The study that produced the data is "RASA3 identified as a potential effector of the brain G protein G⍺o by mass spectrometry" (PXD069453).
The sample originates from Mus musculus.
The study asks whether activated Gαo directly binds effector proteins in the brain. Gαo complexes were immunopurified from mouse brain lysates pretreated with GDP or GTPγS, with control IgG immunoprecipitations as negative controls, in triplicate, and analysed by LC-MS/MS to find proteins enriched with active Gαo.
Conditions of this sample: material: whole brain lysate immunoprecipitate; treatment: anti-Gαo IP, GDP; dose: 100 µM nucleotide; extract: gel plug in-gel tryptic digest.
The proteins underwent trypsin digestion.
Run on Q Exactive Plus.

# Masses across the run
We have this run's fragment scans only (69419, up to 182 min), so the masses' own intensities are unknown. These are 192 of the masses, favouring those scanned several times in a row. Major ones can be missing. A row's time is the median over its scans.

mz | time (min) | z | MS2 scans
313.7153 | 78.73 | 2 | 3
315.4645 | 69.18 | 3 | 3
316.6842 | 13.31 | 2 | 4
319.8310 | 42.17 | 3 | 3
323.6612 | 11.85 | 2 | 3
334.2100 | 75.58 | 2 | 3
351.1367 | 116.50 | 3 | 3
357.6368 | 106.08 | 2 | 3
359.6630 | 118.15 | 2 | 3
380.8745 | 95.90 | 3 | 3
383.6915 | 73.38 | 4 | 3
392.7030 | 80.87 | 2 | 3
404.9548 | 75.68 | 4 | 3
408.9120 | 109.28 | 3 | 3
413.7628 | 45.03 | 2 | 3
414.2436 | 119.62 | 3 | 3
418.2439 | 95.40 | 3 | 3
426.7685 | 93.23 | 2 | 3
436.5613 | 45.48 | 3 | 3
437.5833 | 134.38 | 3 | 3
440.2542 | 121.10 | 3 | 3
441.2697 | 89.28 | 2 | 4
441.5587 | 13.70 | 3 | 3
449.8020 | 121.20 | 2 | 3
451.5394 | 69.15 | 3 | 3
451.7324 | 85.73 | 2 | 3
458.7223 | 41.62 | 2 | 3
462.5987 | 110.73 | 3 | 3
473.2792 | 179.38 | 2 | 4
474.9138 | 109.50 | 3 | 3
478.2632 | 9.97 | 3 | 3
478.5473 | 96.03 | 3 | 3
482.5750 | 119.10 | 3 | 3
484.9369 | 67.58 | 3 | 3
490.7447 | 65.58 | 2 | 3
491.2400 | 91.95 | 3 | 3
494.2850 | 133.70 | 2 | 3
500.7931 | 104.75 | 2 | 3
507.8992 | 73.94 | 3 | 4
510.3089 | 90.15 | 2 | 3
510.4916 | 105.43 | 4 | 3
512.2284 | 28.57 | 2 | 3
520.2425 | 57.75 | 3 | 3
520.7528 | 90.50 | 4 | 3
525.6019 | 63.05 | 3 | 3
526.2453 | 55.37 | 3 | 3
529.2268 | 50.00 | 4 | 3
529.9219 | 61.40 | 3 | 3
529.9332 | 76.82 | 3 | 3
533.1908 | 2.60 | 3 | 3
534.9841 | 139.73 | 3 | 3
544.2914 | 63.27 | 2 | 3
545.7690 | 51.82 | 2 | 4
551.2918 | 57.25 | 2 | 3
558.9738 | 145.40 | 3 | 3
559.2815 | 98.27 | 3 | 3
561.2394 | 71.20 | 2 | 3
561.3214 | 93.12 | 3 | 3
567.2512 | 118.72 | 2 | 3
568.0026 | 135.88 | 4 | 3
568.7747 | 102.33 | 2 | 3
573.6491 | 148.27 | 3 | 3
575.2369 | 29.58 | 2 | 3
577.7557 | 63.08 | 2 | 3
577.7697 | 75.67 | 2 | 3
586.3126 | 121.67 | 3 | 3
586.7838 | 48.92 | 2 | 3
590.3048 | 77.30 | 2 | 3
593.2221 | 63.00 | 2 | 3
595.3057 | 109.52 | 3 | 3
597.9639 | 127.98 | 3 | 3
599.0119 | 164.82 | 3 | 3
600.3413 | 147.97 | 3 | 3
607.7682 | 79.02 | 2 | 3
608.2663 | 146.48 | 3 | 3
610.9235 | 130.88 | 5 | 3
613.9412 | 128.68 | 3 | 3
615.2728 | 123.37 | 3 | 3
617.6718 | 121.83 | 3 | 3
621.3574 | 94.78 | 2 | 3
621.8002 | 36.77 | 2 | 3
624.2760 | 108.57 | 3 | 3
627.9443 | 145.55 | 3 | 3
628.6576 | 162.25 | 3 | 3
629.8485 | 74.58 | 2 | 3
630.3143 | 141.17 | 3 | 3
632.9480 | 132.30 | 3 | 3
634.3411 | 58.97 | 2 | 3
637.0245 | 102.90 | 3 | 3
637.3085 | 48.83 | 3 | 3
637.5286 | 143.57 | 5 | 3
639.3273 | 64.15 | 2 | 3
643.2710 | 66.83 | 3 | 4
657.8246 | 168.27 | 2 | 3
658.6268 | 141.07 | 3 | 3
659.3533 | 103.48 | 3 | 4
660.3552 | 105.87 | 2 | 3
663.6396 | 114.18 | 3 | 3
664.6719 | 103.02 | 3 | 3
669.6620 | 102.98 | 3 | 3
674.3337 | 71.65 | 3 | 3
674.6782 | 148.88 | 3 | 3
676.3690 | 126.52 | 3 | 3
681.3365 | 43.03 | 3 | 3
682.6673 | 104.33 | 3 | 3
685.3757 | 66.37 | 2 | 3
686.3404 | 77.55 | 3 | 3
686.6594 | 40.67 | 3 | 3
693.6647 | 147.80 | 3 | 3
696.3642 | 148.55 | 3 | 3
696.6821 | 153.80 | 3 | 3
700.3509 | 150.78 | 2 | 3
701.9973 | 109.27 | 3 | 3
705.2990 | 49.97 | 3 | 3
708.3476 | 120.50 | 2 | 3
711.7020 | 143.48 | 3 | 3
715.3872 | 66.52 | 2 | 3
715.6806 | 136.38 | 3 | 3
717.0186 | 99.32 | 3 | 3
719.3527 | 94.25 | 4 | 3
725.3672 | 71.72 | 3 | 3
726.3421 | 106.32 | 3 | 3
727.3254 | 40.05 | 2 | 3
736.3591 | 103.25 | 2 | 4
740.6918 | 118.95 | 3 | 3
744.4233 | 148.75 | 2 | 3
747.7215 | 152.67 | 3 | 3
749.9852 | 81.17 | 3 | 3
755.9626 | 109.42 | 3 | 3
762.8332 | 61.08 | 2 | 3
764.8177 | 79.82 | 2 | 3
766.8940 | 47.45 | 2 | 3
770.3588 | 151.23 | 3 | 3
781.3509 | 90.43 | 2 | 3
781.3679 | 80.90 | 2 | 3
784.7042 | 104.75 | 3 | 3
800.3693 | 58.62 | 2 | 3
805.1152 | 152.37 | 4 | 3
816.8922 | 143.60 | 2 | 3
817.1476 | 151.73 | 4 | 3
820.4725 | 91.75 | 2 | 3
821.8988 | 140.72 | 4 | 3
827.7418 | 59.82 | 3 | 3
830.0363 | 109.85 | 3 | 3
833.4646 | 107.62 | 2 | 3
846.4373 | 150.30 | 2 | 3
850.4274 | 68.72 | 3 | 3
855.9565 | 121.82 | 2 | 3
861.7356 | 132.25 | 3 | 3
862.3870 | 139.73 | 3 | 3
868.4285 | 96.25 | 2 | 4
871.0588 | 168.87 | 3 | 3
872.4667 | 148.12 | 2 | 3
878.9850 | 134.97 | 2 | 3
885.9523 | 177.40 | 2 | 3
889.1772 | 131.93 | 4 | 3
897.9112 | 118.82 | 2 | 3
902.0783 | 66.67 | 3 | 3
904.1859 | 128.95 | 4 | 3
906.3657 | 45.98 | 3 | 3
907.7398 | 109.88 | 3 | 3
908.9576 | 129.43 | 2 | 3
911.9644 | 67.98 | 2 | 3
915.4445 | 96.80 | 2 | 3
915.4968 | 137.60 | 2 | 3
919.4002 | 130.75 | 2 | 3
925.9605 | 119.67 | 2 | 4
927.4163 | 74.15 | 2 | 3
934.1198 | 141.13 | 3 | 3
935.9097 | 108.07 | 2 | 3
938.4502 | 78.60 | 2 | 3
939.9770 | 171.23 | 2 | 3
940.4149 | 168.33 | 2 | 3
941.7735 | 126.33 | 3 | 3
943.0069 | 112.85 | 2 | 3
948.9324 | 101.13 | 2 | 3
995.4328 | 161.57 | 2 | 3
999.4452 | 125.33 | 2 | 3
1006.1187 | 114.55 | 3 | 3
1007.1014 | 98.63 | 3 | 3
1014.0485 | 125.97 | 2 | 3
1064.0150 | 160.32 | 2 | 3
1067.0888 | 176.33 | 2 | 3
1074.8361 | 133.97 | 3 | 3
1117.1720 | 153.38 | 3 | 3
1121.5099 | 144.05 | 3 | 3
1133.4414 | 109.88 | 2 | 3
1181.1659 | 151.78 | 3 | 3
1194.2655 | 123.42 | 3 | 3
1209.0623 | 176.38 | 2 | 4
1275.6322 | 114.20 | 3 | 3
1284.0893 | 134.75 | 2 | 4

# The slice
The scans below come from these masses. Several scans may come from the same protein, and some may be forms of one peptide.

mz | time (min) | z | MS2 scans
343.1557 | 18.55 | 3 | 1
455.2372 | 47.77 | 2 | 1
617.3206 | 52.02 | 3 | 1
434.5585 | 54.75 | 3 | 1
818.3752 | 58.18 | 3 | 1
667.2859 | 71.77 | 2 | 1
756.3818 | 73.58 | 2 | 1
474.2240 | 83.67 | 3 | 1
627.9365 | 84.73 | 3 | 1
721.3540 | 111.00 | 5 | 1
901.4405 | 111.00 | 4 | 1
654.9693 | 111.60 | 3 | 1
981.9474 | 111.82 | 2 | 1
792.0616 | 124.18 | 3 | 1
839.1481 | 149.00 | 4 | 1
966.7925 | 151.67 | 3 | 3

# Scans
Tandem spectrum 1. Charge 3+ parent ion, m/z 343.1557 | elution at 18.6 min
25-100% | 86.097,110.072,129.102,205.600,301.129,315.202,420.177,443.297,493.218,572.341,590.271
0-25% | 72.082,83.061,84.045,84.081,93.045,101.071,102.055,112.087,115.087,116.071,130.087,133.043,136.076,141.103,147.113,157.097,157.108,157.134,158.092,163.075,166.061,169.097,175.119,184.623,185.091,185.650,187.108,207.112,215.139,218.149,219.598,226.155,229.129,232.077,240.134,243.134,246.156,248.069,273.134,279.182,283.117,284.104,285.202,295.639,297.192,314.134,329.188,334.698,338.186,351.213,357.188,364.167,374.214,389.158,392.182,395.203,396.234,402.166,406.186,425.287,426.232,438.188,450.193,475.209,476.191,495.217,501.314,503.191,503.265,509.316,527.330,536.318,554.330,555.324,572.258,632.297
Labelled peaks: y1 at 175.119, y2 at 246.156, y3 at 406.186, y4 at 493.218, y5 at 590.271, y5(2+) at 295.639, y6(2+) at 364.167, b2 at 301.129, b3 at 438.188, b3(2+) at 219.598, y1-18 at 157.108, y1-17 at 158.092, y2-17 at 229.129, y3-17 at 389.158, y4-18 at 475.209, y4-17 at 476.191, y5-18 at 572.258, b2-18 at 283.117, b3-18 at 420.177, a2 at 273.134, PS-28 internal at 157.097, PS internal at 185.091, C(cam)A internal at 232.077, SC(cam) internal at 248.069, immonium H at 110.072, immonium R-17 at 112.087, immonium C(cam) at 133.043, immonium Y at 136.076
Likeliest peptide: HYHPSC(cam)AR (high, 99%)
From: Actin-binding LIM protein 1 (Ablim1, Q8K4G5)

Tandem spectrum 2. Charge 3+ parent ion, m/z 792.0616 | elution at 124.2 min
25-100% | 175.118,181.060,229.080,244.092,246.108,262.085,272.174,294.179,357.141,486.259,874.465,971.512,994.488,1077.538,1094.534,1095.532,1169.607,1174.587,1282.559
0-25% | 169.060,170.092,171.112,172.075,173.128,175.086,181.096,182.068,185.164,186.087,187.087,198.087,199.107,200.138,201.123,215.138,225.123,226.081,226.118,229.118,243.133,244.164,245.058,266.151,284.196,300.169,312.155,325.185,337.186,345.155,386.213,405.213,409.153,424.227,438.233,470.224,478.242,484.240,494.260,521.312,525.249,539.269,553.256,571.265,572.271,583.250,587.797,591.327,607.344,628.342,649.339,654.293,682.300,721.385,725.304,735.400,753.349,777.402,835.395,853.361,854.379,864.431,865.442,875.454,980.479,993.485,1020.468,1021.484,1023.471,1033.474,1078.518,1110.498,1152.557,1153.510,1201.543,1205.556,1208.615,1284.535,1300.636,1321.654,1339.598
Labelled peaks: y1 at 175.118, y4 at 478.242, y5 at 591.327, y7 at 874.465, y8 at 971.512, y8(2+) at 486.259, y10 at 1169.607, y11(2+) at 649.339, b2 at 186.087, b12 at 1020.468, b14 at 1205.556, b2-17 at 169.060
Likeliest peptide: GQPPAATGPGADGQPTPPWITMAR (fairly high, 90%)
From: Capping protein inhibiting regulator of actin like (Cracdl, E9Q3M9)

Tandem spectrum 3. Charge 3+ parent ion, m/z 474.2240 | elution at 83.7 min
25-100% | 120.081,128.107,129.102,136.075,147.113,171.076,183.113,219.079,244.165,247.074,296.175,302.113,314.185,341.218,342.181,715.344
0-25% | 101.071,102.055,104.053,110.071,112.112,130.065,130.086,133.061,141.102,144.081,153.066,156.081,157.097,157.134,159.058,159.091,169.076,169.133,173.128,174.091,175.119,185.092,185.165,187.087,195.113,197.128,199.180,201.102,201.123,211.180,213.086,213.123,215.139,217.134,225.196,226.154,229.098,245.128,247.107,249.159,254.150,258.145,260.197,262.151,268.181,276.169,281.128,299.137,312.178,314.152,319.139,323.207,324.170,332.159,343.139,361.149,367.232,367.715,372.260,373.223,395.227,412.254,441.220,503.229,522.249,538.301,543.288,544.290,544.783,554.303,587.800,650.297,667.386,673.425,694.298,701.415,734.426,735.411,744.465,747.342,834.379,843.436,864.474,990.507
Labelled peaks: y1 at 147.113, y2 at 244.165, y3 at 341.218, y4 at 412.254, y7 at 715.344, y8 at 843.436, y9 at 990.507, y11(2+) at 587.800, b2 at 247.074, y1-18 at 129.102, y1-17 at 130.086, y2-18 at 226.154, y3-18 at 323.207, y4-17 at 395.227, a2 at 219.079, SPF-18 internal at 314.152, SPF internal at 332.159, PFK internal at 373.223, immonium M at 104.053, immonium F at 120.081
Likeliest peptide: DMSPFKGDMAPPK (high, 99%)
From: Capping protein inhibiting regulator of actin like (Cracdl, E9Q3M9)

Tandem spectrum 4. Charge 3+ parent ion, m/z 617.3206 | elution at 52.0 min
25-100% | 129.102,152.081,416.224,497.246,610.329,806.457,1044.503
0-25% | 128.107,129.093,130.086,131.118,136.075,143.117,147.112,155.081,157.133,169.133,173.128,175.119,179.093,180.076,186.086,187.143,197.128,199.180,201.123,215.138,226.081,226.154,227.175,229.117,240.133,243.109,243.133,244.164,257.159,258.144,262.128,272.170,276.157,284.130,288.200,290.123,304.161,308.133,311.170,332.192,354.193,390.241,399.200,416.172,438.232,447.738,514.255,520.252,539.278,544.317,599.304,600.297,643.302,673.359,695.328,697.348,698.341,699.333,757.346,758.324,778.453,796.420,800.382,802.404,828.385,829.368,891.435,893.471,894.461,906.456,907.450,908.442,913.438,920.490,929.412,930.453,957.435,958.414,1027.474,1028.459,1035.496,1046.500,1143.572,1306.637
Labelled peaks: y1 at 175.119, y4 at 416.224, y5 at 544.317, y6 at 673.359, y7 at 802.404, y8 at 930.453, y9 at 1044.503, y10 at 1143.572, b5 at 497.246, b6 at 610.329, b7(2+) at 354.193, b8 at 806.457, b9 at 920.490, b12 at 1306.637, y4-17 at 399.200, y8-17 at 913.438, y9-17 at 1027.474, a8 at 778.453, PVN internal at 311.170
Likeliest peptide: RGAPDLPVNQEEKPGSR (high, 99%)
From: Capping protein inhibiting regulator of actin like (Cracdl, E9Q3M9)

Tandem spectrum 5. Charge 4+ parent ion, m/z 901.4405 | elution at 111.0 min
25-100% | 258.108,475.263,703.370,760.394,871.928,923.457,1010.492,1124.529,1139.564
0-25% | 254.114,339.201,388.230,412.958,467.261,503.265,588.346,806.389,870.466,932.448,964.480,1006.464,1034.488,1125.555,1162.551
Labelled peaks: y4 at 388.230, y5 at 475.263, y6 at 588.346, y7 at 703.370, y8 at 760.394, y9 at 923.457, y10 at 1010.492, y11 at 1124.529, b3-18 at 258.108, PGYGK internal at 503.265
Likeliest peptide: TSSLPGYGKN(deam)GLHRPVSTDFAQYNSYGDISGGVR at M+1 (medium, 70%) / TSSLPGYGKNGLHRPVSTDFAQYNSYGDISGGVR at M+2 (very low, 15%)
The extra dalton could be deamidation or an isotope peak.
From: Actin-binding LIM protein 1 (Ablim1, Q8K4G5)

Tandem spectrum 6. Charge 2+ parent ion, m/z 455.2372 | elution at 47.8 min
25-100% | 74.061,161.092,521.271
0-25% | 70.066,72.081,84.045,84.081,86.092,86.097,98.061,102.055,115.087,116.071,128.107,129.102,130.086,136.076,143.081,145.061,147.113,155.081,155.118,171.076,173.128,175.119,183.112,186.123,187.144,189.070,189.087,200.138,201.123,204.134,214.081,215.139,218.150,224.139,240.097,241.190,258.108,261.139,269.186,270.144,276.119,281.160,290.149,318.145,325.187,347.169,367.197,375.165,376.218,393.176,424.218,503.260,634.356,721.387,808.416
Labelled peaks: y1 at 147.113, y2 at 204.134, y3 at 367.197, y4 at 424.218, y5 at 521.271, y5(2+) at 261.139, y6 at 634.356, y7 at 721.387, y8 at 808.416, b2 at 189.087, b3 at 276.119, y1-18 at 129.102, y1-17 at 130.086, y2-18 at 186.123, b2-18 at 171.076, b3-18 at 258.108, a1 at 74.061, a2 at 161.092, PG internal at 155.081, SL-28 internal at 173.128, SL-18 internal at 183.112, SL internal at 201.123, PGY internal at 318.145, PGYG internal at 375.165, immonium P at 70.066, immonium K-17 at 84.081, immonium L/I at 86.097, immonium Y at 136.076
Likeliest peptide: TSSLPGYGK (high, 99%)
From: Actin-binding LIM protein 1 (Ablim1, Q8K4G5)

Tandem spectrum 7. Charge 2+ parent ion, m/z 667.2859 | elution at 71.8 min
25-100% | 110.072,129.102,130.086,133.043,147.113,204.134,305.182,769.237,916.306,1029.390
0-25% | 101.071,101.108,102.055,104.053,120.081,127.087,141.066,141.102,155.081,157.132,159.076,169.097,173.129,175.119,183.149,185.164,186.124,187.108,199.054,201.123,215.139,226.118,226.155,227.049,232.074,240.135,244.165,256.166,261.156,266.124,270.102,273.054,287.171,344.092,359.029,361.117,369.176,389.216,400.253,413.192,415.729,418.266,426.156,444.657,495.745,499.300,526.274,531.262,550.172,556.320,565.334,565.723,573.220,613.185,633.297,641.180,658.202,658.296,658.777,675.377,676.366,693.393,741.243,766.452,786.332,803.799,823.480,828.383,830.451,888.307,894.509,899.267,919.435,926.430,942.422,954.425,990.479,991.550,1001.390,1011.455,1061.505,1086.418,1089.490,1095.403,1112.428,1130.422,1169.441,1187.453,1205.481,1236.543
Labelled peaks: y1 at 147.113, y2 at 204.134, y3 at 305.182, y4 at 418.266, y5 at 565.334, y6 at 693.393, y7 at 830.451, y7(2+) at 415.729, y8 at 990.479, y8(2+) at 495.745, y9(2+) at 531.262, b2 at 273.054, b3 at 344.092, b5 at 641.180, b6 at 769.237, b7 at 916.306, b8 at 1029.390, b9(2+) at 565.723, b10 at 1187.453, y1-18 at 129.102, y1-17 at 130.086, y2-18 at 186.124, y2-17 at 187.108, y3-18 at 287.171, y4-18 at 400.253, y6-18 at 675.377, y6-17 at 676.366, b9-18 at 1112.428, b10-18 at 1169.441, a5 at 613.185, a6 at 741.243, a7 at 888.307, a8 at 1001.390, precursor-17(2+) at 658.777, TG-18 internal at 141.066, TG internal at 159.076, IT internal at 215.139, AC(cam) internal at 232.074, HQ internal at 266.124, EAC(cam) internal at 361.117, QFI internal at 389.216, HQF internal at 413.192, C(cam)HQ internal at 426.156, HQFI internal at 526.274, C(cam)HQF internal at 573.220, immonium Q at 101.071, immonium K at 101.108, immonium E at 102.055, immonium H at 110.072, immonium F at 120.081, immonium C(cam) at 133.043
Likeliest peptide: C(pyrocam)EAC(cam)HQFITGK (medium, 75%)
From: Actin-binding LIM protein 1 (Ablim1, Q8K4G5), if the peptide is right

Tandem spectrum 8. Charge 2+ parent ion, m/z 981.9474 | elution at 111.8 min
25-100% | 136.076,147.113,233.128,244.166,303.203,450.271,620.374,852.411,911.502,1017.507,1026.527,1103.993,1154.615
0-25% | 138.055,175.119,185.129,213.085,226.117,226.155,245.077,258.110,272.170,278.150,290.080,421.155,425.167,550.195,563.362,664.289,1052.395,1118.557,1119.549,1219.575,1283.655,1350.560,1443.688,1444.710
Labelled peaks: y1 at 147.113, y3 at 303.203, y4 at 450.271, y5 at 563.362, y6 at 620.374, y8 at 911.502, y9 at 1026.527, y10 at 1154.615, y11 at 1283.655, y12 at 1443.688, y14(2+) at 852.411, b9 at 1052.395, C(cam)E internal at 290.080, PYC(cam) internal at 421.155, PYC(cam)E internal at 550.195, immonium Y at 136.076
Likeliest peptide: DGSPYC(cam)EKDYQGLFGVK (high, 99%)
From: Actin-binding LIM protein 1 (Ablim1, Q8K4G5)

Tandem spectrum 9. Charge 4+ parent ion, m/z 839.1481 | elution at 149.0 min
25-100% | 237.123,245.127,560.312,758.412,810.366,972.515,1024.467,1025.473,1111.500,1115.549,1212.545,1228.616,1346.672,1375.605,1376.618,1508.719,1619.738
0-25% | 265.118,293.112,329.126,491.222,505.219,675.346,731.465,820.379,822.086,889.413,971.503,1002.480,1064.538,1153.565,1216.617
Labelled peaks: y4 at 560.312, y5 at 675.346, y8 at 1024.467, y9 at 1111.500, y10 at 1212.545, y11 at 1375.605, y13 at 1619.738, y13(2+) at 810.366, b4 at 505.219, b9 at 1115.549, b10 at 1228.616, TY-28 internal at 237.123, PF internal at 245.127, TY internal at 265.118, YE internal at 293.112, y8 isotope at 1025.473, y11 isotope at 1376.618
Likeliest peptide: (ac)-AIYDIERPDLITYEPFYTSGYEDKQER (very low, 25%)
From: Actin-binding LIM protein 1 (Ablim1, Q8K4G5), if the peptide is right

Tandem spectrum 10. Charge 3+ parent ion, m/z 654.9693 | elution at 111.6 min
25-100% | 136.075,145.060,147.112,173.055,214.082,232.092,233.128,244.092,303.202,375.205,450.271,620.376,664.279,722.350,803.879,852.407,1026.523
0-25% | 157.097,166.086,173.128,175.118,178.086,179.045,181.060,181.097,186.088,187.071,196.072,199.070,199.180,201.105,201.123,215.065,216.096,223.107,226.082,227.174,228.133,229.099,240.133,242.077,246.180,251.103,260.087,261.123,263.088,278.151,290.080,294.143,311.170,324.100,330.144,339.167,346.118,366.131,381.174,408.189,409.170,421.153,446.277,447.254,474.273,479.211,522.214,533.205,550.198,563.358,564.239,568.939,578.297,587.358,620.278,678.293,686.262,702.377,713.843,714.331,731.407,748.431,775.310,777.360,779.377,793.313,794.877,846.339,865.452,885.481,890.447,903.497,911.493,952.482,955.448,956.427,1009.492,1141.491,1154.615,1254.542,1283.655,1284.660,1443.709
Same neutral mass as scan 8, at another charge and at about the same time. Recurring here: that scan's y4, y5, y6, y8, y9, y10, y11 and y14(2+).
Labelled peaks: y1 at 147.112, y2 at 246.180, y3 at 303.202, y4 at 450.271, y5 at 563.358, y6 at 620.376, y7 at 748.431, y8 at 911.493, y9 at 1026.523, y10 at 1154.615, y11 at 1283.655, y12(2+) at 722.350, y13(2+) at 803.879, y14(2+) at 852.407, b2 at 173.055, b3 at 260.087, y7-17 at 731.407, y9-17 at 1009.492, y12-17(2+) at 713.843, y13-18(2+) at 794.877, b3-18 at 242.077, a2 at 145.060, a3 at 232.092, GV internal at 157.097, QG internal at 186.088, PY-28 internal at 233.128, PY internal at 261.123, C(cam)E internal at 290.080, YC(cam) internal at 324.100, GLFG internal at 375.205, PYC(cam) internal at 421.153, PYC(cam)E internal at 550.198, PYC(cam)EK internal at 678.293, PYC(cam)EKD internal at 793.313, immonium Y at 136.075, y11 isotope at 1284.660
Likeliest peptide: DGSPYC(cam)EKDYQGLFGVK (high, 99%)
From: Actin-binding LIM protein 1 (Ablim1, Q8K4G5)

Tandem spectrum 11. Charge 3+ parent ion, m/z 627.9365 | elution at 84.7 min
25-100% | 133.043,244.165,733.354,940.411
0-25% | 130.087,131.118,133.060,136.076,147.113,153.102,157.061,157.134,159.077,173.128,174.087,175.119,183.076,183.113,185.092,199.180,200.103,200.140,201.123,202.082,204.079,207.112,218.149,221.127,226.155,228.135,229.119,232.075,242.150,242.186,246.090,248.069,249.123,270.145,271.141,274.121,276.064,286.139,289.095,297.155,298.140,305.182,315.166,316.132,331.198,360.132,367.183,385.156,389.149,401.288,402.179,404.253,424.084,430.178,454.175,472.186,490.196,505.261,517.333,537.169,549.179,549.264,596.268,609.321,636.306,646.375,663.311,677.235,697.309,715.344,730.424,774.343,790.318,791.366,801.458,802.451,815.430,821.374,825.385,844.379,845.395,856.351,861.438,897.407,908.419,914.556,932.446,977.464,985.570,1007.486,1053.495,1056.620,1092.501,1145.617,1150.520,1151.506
Labelled peaks: y1 at 147.113, y2 at 244.165, y3 at 331.198, y5 at 505.261, y6 at 636.306, y7 at 733.354, y7(2+) at 367.183, y9 at 932.446, b2 at 276.064, b3 at 389.149, b4 at 549.179, b5 at 677.235, b6 at 790.318, y1-17 at 130.087, y2-18 at 226.155, y7-18 at 715.344, y8-17 at 844.379, a2 at 248.069, AQP internal at 297.155, PMS internal at 316.132, C(cam)AQ internal at 360.132, LC(cam)Q internal at 402.179, PMSSS internal at 490.196, immonium C(cam) at 133.043
Likeliest peptide: DC(cam)LC(cam)QLC(cam)AQPMSSSPK (high, 99%)
From: Actin-binding LIM protein 1 (Ablim1, Q8K4G5)

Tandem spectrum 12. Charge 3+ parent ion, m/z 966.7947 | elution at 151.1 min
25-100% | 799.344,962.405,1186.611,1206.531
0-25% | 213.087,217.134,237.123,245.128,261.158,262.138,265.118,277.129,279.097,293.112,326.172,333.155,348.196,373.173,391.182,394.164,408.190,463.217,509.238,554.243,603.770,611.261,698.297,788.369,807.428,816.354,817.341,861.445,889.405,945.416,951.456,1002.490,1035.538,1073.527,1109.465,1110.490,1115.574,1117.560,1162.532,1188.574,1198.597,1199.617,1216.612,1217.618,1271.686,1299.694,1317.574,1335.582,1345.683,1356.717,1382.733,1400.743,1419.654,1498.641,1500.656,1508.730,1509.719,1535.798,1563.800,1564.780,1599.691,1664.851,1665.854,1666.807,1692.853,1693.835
Labelled peaks: y2 at 262.138, y3 at 391.182, y4 at 554.243, y5 at 611.261, y6 at 698.297, y7 at 799.344, y8 at 962.405, y9 at 1109.465, y10 at 1206.531, y10(2+) at 603.770, y11 at 1335.582, y12 at 1498.641, y13 at 1599.691, b3 at 348.196, b4 at 463.217, b7 at 861.445, b9 at 1073.527, b10 at 1186.611, b11 at 1299.694, b12 at 1400.743, b13 at 1563.800, b14 at 1692.853, y3-18 at 373.173, y11-18 at 1317.574, b12-18 at 1382.733, a14 at 1664.851, PD internal at 213.087, PF-28 internal at 217.134, TY-28 internal at 237.123, PF internal at 245.128, TY internal at 265.118, YD internal at 279.097, YE internal at 293.112, PDL internal at 326.172, TYE internal at 394.164, PFY internal at 408.190, PFYT internal at 509.238, a14 isotope at 1665.854
Likeliest peptide: AIYDIERPDLITYEPFYTSGYEDK (high, 99%)
From: Actin-binding LIM protein 1 (Ablim1, Q8K4G5)

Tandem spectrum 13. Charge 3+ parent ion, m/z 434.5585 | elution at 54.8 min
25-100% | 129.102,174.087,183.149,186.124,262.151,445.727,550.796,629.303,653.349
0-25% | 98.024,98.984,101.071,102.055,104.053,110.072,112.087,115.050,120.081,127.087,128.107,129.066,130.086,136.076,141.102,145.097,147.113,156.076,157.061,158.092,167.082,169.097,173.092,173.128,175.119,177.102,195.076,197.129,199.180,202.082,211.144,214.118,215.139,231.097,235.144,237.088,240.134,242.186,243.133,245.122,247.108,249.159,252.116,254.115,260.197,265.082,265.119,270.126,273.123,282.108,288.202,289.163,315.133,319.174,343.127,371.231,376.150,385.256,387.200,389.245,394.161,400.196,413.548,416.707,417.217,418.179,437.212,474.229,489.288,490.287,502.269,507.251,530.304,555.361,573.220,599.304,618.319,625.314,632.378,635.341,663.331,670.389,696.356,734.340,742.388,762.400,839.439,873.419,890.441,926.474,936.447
Labelled peaks: y1 at 175.119, y2 at 262.151, y4 at 474.229, y7 at 890.441, y7(2+) at 445.727, y8(2+) at 502.269, y9(2+) at 550.796, b2 at 202.082, y1-17 at 158.092, y2-17 at 245.122, y7-17 at 873.419, y7-17(2+) at 437.212, b3-17 at 282.108, a2 at 174.087, LPYR internal at 530.304, PYRPD internal at 629.303, immonium R-17 at 112.087, immonium Y at 136.076
Likeliest peptide: NSPLPYRPDSR (high, 99%)
From: Actin-binding LIM protein 1 (Ablim1, Q8K4G5)

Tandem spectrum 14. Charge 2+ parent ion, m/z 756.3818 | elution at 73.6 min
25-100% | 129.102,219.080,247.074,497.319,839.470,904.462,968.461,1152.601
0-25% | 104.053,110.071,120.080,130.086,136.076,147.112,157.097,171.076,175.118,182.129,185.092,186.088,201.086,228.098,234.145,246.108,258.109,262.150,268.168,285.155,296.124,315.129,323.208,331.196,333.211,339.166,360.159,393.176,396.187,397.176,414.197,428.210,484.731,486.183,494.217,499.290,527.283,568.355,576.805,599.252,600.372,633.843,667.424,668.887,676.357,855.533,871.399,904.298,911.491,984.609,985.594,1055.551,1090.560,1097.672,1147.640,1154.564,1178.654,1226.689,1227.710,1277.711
Labelled peaks: y1 at 175.118, y4 at 497.319, y5 at 568.355, y6 at 667.424, y8 at 839.470, y10 at 1055.551, y11 at 1152.601, y11(2+) at 576.805, b2 at 247.074, b3 at 360.159, a2 at 219.080, VAP internal at 268.168, PPK internal at 323.208, PSEGD internal at 486.183, immonium M at 104.053
Likeliest peptide: DMLPSEGDVAPPKR (high, 99%)
From: Capping protein inhibiting regulator of actin like (Cracdl, E9Q3M9)

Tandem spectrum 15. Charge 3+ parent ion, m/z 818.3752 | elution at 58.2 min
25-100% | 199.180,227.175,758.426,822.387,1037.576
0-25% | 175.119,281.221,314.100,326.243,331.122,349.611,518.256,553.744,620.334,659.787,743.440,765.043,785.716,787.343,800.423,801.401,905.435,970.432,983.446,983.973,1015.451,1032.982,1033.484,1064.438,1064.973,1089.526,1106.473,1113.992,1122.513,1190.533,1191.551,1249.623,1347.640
Labelled peaks: y1 at 175.119, y6 at 620.334, y8 at 822.387, y10(2+) at 553.744, y12(2+) at 659.787, y19(2+) at 1064.438, b2 at 227.175, b3 at 326.243, b7 at 743.440, b12 at 1347.640, y9-64 at 905.435, y19-98(2+) at 1015.451, b10-98 at 1037.576, a2 at 199.180, precursor-98(3+) at 785.716
Likeliest peptide: ILVSSSRPQS(ph)PDHM(ox)SDASISSR (medium, 80%)
From: Capping protein inhibiting regulator of actin like (Cracdl, E9Q3M9), if the peptide is right

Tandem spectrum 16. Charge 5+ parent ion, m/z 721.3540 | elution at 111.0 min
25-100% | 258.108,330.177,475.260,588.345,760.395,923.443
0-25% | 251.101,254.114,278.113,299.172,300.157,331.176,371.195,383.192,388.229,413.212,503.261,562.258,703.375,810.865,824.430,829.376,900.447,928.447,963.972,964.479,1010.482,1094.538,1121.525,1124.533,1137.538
Labelled peaks: y4 at 388.229, y5 at 475.260, y6 at 588.345, y7 at 703.375, y8 at 760.395, y9 at 923.443, y10 at 1010.482, y11 at 1124.533, b3-18 at 258.108, b4-18 at 371.195, b16-18(2+) at 824.430, SY internal at 251.101, YN internal at 278.113, PGYGK internal at 503.261
Likeliest peptide: TSSLPGYGKN(deam)GLHRPVSTDFAQYNSYGDISGGVR at M+1 (low, 45%) / TSSLPGYGKNGLHRPVSTDFAQYNSYGDISGGVR at M+2 (very low, 10%)
The extra dalton could be deamidation or an isotope peak.
From: Actin-binding LIM protein 1 (Ablim1, Q8K4G5), if the peptide is right

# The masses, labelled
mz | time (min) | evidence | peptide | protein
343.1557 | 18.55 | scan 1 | HYHPSC(cam)AR | Ablim1
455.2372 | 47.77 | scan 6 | TSSLPGYGK | Ablim1
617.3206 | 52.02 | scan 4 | RGAPDLPVNQEEKPGSR | Cracdl
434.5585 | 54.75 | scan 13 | NSPLPYRPDSR | Ablim1
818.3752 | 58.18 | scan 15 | ILVSSSRPQS(ph)PDHM(ox)SDASISSR (uncertain) | Cracdl, if the peptide is right
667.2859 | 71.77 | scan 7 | C(pyrocam)EAC(cam)HQFITGK (uncertain) | Ablim1, if the peptide is right
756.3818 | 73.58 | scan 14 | DMLPSEGDVAPPKR | Cracdl
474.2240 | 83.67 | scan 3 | DMSPFKGDMAPPK | Cracdl
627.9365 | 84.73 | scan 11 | DC(cam)LC(cam)QLC(cam)AQPMSSSPK | Ablim1
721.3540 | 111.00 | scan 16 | TSSLPGYGKN(deam)GLHRPVSTDFAQYNSYGDISGGVR at M+1 (only a guess) | Ablim1, if the peptide is right
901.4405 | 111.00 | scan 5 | TSSLPGYGKN(deam)GLHRPVSTDFAQYNSYGDISGGVR at M+1 (uncertain) | Ablim1
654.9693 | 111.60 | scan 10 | DGSPYC(cam)EKDYQGLFGVK | Ablim1
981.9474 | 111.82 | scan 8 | DGSPYC(cam)EKDYQGLFGVK | Ablim1
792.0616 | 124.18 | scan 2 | GQPPAATGPGADGQPTPPWITMAR | Cracdl
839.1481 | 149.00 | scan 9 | (ac)-AIYDIERPDLITYEPFYTSGYEDKQER (only a guess) | Ablim1, if the peptide is right
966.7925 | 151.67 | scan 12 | AIYDIERPDLITYEPFYTSGYEDK | Ablim1

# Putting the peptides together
- Scans 1, 5, 6, 8, 10, 11, 12 and 13: 7 peptides of Actin-binding LIM protein 1 (Ablim1, Q8K4G5). These scans cover residues 203-218, 268-284, 303-310, 438-461, 573-583 and 736-769 of its 861 residues. Scans 7, 9 and 16 may belong here too.
- Scans 2, 3, 4 and 14: 4 peptides of Capping protein inhibiting regulator of actin like (Cracdl, E9Q3M9). These scans cover residues 484-497, 631-643, 1021-1044 and 1048-1064 of its 1175 residues. Scan 15 may belong here too.